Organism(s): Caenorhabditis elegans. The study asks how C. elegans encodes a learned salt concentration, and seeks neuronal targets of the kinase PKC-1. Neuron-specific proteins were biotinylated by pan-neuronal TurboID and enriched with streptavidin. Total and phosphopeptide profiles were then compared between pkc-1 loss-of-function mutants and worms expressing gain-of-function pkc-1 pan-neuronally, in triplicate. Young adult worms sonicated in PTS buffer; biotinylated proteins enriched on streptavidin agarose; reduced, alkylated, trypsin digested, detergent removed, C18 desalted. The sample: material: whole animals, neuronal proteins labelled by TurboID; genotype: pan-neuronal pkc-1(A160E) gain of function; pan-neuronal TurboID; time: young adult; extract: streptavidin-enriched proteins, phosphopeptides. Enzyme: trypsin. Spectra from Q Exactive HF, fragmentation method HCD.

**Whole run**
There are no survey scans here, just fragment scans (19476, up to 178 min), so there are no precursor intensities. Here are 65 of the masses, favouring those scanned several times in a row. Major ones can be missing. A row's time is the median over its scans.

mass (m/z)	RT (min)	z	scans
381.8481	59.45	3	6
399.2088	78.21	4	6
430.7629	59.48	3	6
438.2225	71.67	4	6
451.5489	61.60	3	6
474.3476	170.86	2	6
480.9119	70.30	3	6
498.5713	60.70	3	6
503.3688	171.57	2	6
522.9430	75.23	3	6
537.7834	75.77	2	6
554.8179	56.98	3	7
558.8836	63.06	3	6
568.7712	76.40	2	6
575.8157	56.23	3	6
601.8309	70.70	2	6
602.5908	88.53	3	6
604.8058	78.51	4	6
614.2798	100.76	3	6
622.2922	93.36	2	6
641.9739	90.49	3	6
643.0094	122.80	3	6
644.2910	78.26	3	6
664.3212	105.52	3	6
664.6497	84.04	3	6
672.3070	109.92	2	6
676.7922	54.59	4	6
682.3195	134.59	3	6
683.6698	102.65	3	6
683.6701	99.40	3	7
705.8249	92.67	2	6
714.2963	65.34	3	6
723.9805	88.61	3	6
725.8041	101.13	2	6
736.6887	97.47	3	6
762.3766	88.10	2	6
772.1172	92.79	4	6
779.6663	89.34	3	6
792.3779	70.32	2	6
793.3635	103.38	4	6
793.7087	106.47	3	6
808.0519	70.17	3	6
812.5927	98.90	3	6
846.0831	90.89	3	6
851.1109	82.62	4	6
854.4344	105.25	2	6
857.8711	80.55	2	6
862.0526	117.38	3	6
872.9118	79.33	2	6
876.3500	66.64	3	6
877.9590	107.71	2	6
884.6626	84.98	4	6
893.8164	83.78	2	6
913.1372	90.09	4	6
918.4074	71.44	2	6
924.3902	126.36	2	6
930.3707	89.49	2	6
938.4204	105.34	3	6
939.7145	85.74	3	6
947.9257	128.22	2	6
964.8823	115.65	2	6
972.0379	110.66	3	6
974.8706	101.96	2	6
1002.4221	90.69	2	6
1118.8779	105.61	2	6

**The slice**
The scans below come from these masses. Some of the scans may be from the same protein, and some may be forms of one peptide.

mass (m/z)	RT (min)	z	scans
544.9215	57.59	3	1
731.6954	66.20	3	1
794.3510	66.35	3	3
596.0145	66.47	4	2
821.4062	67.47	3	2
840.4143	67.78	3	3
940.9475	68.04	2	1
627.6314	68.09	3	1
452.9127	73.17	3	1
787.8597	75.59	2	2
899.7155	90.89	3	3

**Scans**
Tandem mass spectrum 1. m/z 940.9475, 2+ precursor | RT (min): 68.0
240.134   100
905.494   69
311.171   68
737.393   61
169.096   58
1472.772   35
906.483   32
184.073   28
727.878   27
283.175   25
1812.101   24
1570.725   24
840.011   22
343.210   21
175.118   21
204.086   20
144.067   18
Ions assigned: 175.118 y1, 343.210 y3, 737.393 y7, 905.494 y9, 1570.725 y16, 169.096 b2, 240.134 b3, 311.171 b4, 283.175 a4
Candidate: APAAPASAATS(ph)PAPAPEAPR
Match probability: 0.65
Other candidates: APAAPASAAT(ph)SPAPAPEAPR (prob. 0.15); APAAPAS(ph)AATSPAPAPEAPR (prob. 0.10)
Source protein: Microtubule-associated protein homolog maph-1.1 (maph-1.1, P91859)

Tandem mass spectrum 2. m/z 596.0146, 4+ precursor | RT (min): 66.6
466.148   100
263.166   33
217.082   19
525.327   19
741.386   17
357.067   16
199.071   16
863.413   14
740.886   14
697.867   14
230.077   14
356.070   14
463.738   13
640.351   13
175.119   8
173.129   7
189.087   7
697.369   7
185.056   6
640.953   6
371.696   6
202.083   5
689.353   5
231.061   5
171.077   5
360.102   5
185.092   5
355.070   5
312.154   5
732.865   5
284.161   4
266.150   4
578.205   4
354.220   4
Ions assigned: 175.119 y1, 525.327 y4, 263.166 y4 2+, 217.082 b2, 354.220 y6-H3PO4 2+, 640.351 y11-H3PO4 2+, 697.369 y12-H3PO4 2+, 740.886 y13-H3PO4 2+, 199.071 b2-H2O, 312.154 b3-H2O, 189.087 a2, 360.102 DDE internal, 741.386 y13-H3PO4 2+ M+1
Candidate: ESINDDESNSENNKLS(ph)PPRR
Match probability: 0.85
Other candidates: ESINDDESNS(ph)ENNKLSPPRR (prob. 0.05)
Source protein: Transcription factor nsy-7 (nsy-7, H2KYW5)

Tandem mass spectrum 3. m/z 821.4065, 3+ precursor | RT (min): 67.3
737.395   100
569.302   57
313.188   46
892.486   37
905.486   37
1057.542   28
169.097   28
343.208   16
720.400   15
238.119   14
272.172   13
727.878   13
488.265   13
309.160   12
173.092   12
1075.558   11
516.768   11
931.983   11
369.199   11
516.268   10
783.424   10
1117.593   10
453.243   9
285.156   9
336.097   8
Ions assigned: 272.172 y2, 343.208 y3, 569.302 y5, 285.156 y5 2+, 737.395 y7, 369.199 y7 2+, 905.486 y9, 453.243 y9 2+, 173.092 b2, 892.486 b10, 1075.558 y11-H3PO4, 169.097 AP internal, 313.188 PSK internal, 336.097 S(ph)PA internal
Candidate: TAPSKPAPAAPASAATS(ph)PAPAPEAPR
Match probability: 0.75
Other candidates: TAPSKPAPAAPASAAT(ph)SPAPAPEAPR (prob. 0.15)
Source protein: Microtubule-associated protein homolog maph-1.1 (maph-1.1, P91859)

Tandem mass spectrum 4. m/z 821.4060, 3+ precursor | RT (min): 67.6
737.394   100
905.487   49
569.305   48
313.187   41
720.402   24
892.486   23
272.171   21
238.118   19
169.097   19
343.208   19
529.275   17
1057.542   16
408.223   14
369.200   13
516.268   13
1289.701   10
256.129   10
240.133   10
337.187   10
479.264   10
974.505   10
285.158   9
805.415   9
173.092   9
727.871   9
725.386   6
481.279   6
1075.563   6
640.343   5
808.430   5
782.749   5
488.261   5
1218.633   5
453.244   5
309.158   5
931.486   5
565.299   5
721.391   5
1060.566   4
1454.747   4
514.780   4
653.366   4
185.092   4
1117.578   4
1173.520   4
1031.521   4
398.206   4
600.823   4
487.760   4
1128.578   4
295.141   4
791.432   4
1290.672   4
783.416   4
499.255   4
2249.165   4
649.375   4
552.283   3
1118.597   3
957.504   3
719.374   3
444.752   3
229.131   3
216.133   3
Ions assigned: 272.171 y2, 343.208 y3, 569.305 y5, 285.158 y5 2+, 640.343 y6, 737.394 y7, 369.200 y7 2+, 808.430 y8, 905.487 y9, 453.244 y9 2+, 1173.520 y11, 173.092 b2, 653.366 b7, 892.486 b10, 1060.566 b12, 1218.633 b14, 1289.701 b15, 552.283 y5-NH3, 719.374 y7-H2O, 974.505 y10-H3PO4, 487.760 y10-H3PO4 2+, 1075.563 y11-H3PO4, 565.299 b6-NH3, 600.823 b14-H2O 2+, 169.097 AP internal, 185.092 PS internal, 216.133 SK internal, 238.118 APS-H2O internal, 240.133 APA internal, 256.129 APS internal, 313.187 PSK internal, 337.187 PAPA internal, 398.206 PASAA internal, 408.223 PAPAA internal, 481.279 PSKPA internal
Candidate: TAPSKPAPAAPASAATS(ph)PAPAPEAPR
Match probability: 0.98
Other candidates: -
Source protein: Microtubule-associated protein homolog maph-1.1 (maph-1.1, P91859)

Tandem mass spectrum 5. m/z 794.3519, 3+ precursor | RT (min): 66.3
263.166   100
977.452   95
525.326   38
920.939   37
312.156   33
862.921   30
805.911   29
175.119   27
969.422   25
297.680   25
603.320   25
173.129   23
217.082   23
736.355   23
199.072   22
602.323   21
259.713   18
The same neutral mass as scan 2, at another charge and at about the same time. The peaks in common include scan 2's b2, y1, y4 and y4 2+.
Ions assigned: 175.119 y1, 525.326 y4, 263.166 y4 2+, 969.422 y16 2+, 217.082 b2, 297.680 y5-H3PO4 2+, 862.921 y15-H3PO4 2+, 977.452 y17-H3PO4 2+, 199.072 b2-H2O, 312.156 b3-H2O
Candidate: ESINDDESNSENNKLS(ph)PPRR
Match probability: 0.85
Other candidates: -
Source protein: Transcription factor nsy-7 (nsy-7, H2KYW5)

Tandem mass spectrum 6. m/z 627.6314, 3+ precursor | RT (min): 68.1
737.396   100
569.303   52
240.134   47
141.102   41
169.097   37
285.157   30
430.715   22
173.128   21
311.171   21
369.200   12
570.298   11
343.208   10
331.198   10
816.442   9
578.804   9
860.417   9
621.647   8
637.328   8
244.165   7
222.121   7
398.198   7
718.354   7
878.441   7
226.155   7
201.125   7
Against scan 4, this peptide measures about 581.32 Da lighter. The peaks in common include scan 4's y3, y5, y5 2+, y7 and y7 2+. Moved by the same mass: scan 4's b10 to 311.171 (b4 here).
Ions assigned: 343.208 y3, 569.303 y5, 285.157 y5 2+, 737.396 y7, 369.200 y7 2+, 169.097 b2, 240.134 b3, 311.171 b4, 637.328 b8, 222.121 b3-H2O, 878.441 b11-H3PO4, 141.102 a2
Candidate: APAAPASAATS(ph)PAPAPEAPR
Match probability: 0.60
Other candidates: APAAPASAAT(ph)SPAPAPEAPR (prob. 0.25)
Source protein: Microtubule-associated protein homolog maph-1.1 (maph-1.1, P91859)

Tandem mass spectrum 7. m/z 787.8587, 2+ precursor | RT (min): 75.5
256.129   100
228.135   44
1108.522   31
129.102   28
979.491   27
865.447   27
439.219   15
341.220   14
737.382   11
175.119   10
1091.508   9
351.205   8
Ions assigned: 439.219 y3, 737.382 y6, 865.447 y8, 979.491 y9, 1108.522 y10, 129.102 y1-H2O, 1091.508 y10-NH3, 256.129 b3-H3PO4, 228.135 VQ internal
Candidate: SS(ph)VIENGAAVQYEK
Match probability: 0.60
Other candidates: S(ph)SVIENGAAVQYEK (prob. 0.30)
Source protein: Microtubule-associated protein homolog maph-1.1 (maph-1.1, P91859)

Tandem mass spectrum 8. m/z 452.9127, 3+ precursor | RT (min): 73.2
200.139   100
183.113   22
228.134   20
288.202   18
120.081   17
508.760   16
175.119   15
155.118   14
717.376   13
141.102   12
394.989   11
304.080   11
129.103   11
Ions assigned: 175.119 y1, 288.202 y2, 717.376 y6, 508.760 y9 2+, 228.134 b2, 200.139 a2
Candidate: NILNNAGDKEIR
Match probability: 0.90
Other candidates: -
Source protein: F-ATPase gamma subunit (CELE_Y69A2AR.18, Q95XJ0)

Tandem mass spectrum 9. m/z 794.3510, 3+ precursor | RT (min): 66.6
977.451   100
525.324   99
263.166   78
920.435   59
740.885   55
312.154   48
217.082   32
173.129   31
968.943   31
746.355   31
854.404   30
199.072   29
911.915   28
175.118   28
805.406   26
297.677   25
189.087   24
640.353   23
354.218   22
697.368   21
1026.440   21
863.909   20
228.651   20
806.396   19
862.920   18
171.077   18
The same neutral mass as scan 2, at another charge and at about the same time. Shared peaks include that scan's b2, y1, y4 and y4 2+.
Ions assigned: 175.118 y1, 525.324 y4, 263.166 y4 2+, 805.406 y6, 746.355 y12 2+, 854.404 y14 2+, 911.915 y15 2+, 1026.440 y17 2+, 217.082 b2, 297.677 y5-H3PO4 2+, 354.218 y6-H3PO4 2+, 640.353 y11-H3PO4 2+, 697.368 y12-H3PO4 2+, 740.885 y13-H3PO4 2+, 862.920 y15-H3PO4 2+, 920.435 y16-H3PO4 2+, 977.451 y17-H3PO4 2+, 199.072 b2-H2O, 312.154 b3-H2O, 189.087 a2
Candidate: ESINDDESNSENNKLS(ph)PPRR
Match probability: 0.95
Other candidates: ESINDDESNS(ph)ENNKLSPPRR (prob. 0.05)
Source protein: Transcription factor nsy-7 (nsy-7, H2KYW5)

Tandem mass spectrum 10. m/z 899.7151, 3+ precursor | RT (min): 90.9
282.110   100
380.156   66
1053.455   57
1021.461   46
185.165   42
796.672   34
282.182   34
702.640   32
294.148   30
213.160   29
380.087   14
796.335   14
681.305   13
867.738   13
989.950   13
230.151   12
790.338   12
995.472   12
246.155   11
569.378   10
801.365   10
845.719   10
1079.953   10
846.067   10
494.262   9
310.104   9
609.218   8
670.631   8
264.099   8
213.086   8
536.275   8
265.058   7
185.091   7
Ions assigned: 294.148 y2, 536.275 y4, 995.472 y8, 1053.455 y18 2+, 213.160 b2, 380.156 b3, 230.151 y2-CH4SO, 1021.461 y18-CH4SO 2+, 282.182 b3-H3PO4, 494.262 b5-H3PO4, 185.165 a2, 185.091 PD-CO internal, 213.086 PD internal, 265.058 S(ph)P internal, 380.087 S(ph)PD internal
Candidate: LVS(ph)PDPDDLEM(ox)GAEHTQTEEIM(ox)K
Match probability: 0.90
Other candidates: -
Source protein: DRBM domain-containing protein (rde-4, G5EBF5)

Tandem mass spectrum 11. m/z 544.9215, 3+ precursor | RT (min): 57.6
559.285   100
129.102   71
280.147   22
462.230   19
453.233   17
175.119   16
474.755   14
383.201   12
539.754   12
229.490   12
Ions assigned: 175.119 y1, 462.230 y4, 559.285 y5, 280.147 y5 2+, 383.201 b7 2+, 453.233 b9-H3PO4 2+
Candidate: VHRGEVSAS(ph)APASER
Match probability: 0.65
Other candidates: VHRGEVS(ph)ASAPASER (prob. 0.25)
Source protein: Mothers against decapentaplegic homolog (tag-68, G5EDS9)

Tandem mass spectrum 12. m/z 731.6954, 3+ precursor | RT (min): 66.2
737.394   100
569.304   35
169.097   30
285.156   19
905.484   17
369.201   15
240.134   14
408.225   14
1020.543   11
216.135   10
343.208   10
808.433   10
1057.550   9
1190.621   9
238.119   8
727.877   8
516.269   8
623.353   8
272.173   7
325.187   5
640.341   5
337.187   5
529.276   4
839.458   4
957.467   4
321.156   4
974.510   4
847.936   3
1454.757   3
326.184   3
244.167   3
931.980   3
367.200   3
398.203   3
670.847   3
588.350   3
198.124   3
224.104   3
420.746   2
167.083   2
Compared with scan 4, the neutral mass is about 269.13 Da lighter. Recurring here: that scan's y3, y5, y5 2+, y6, y7, y7 2+, y8 and y9. Shifted by that mass: scan 4's b10 to 623.353 (b7 here).
Ions assigned: 272.173 y2, 343.208 y3, 569.304 y5, 285.156 y5 2+, 640.341 y6, 737.394 y7, 369.201 y7 2+, 808.433 y8, 905.484 y9, 216.135 b2, 623.353 b7, 1020.543 b12, 326.184 y3-NH3, 974.510 y10-H3PO4, 198.124 b2-H2O, 367.200 b4-NH3, 1190.621 b14-H3PO4, 169.097 PA internal, 240.134 APA internal, 337.187 PAPA internal, 398.203 PASAA internal, 408.225 PAPAA internal
Candidate: SKPAPAAPASAATS(ph)PAPAPEAPR
Match probability: 0.90
Other candidates: SKPAPAAPASAAT(ph)SPAPAPEAPR (prob. 0.10)
Source protein: Microtubule-associated protein homolog maph-1.1 (maph-1.1, P91859)

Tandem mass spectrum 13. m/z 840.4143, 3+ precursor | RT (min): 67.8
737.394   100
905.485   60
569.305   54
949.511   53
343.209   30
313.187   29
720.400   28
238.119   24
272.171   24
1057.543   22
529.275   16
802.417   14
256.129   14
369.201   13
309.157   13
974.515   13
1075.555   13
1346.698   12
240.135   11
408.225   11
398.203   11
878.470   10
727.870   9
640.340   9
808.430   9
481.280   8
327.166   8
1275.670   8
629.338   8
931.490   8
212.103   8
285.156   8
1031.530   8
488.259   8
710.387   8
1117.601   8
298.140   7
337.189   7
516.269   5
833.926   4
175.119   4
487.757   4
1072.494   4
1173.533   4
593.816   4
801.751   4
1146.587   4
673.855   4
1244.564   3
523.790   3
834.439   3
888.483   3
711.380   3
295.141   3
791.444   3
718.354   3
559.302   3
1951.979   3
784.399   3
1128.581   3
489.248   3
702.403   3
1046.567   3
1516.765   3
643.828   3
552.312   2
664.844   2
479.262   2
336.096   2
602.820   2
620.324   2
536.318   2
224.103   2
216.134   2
Against scan 4, this peptide measures about 57.02 Da heavier. Shared peaks include scan 4's y5, y5 2+, y6, y7, y7 2+, y8, y9 and y11. Shifted by that mass: scan 4's b7 to 710.387 (b8 here), b10 to 949.511 (b11 here), b12 to 1117.601 (b13 here), b14 to 1275.670 (b15 here), b15 to 1346.698 (b16 here).
Ions assigned: 175.119 y1, 272.171 y2, 343.209 y3, 569.305 y5, 285.156 y5 2+, 640.340 y6, 737.394 y7, 369.201 y7 2+, 808.430 y8, 905.485 y9, 1072.494 y10, 1173.533 y11, 1244.564 y12, 327.166 b4, 710.387 b8, 878.470 b10, 949.511 b11, 1046.567 b12, 523.790 b12 2+, 1117.601 b13, 559.302 b13 2+, 602.820 b14 2+, 1275.670 b15, 1346.698 b16, 673.855 b16 2+, 974.515 y10-H3PO4, 487.757 y10-H3PO4 2+, 1075.555 y11-H3PO4, 1146.587 y12-H3PO4, 212.103 b3-H2O, 309.157 b4-H2O, 931.490 b11-H2O, 593.816 b14-H2O 2+, 629.338 b15-H2O 2+, 664.844 b16-H2O 2+, 1516.765 b18-H3PO4, 216.134 SK internal, 238.119 APS-H2O internal, 240.135 APA internal, 256.129 APS internal, 298.140 APE internal, 313.187 PSK internal, 336.096 S(ph)PA internal, 337.189 PAPA internal, 398.203 PASAA internal, 408.225 PAPAA internal, 481.280 PSKPA internal
Candidate: GTAPSKPAPAAPASAATS(ph)PAPAPEAPR
Match probability: 0.98
Other candidates: -
Source protein: Microtubule-associated protein homolog maph-1.1 (maph-1.1, P91859)

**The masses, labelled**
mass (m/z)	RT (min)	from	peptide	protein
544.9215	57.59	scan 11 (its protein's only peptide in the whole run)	VHRGEVSAS(ph)APASER (site uncertain)	tag-68 (rests on one peptide)
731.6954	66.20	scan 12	SKPAPAAPASAATS(ph)PAPAPEAPR (site uncertain)	maph-1.1
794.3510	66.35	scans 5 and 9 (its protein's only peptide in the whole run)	ESINDDESNSENNKLS(ph)PPRR (site uncertain)	nsy-7 (rests on one peptide)
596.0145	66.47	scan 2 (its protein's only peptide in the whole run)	ESINDDESNSENNKLS(ph)PPRR (site uncertain)	nsy-7 (rests on one peptide)
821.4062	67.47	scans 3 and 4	TAPSKPAPAAPASAATS(ph)PAPAPEAPR	maph-1.1
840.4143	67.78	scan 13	GTAPSKPAPAAPASAATS(ph)PAPAPEAPR	maph-1.1
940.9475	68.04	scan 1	APAAPASAATS(ph)PAPAPEAPR (site uncertain)	maph-1.1
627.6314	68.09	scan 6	APAAPASAATS(ph)PAPAPEAPR (site uncertain)	maph-1.1
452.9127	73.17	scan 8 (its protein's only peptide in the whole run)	NILNNAGDKEIR	F-ATPase gamma subunit (Q95XJ0) (rests on one peptide)
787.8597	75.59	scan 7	SS(ph)VIENGAAVQYEK (site uncertain)	maph-1.1
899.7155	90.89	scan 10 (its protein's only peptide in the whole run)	LVS(ph)PDPDDLEM(ox)GAEHTQTEEIM(ox)K	rde-4 (rests on one peptide)

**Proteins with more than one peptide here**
- Scans 1, 3, 4, 6, 7, 12 and 13: 5 peptides of Microtubule-associated protein homolog maph-1.1 (maph-1.1, P91859). These scans cover residues 353-379 and 697-710 of its 878 residues.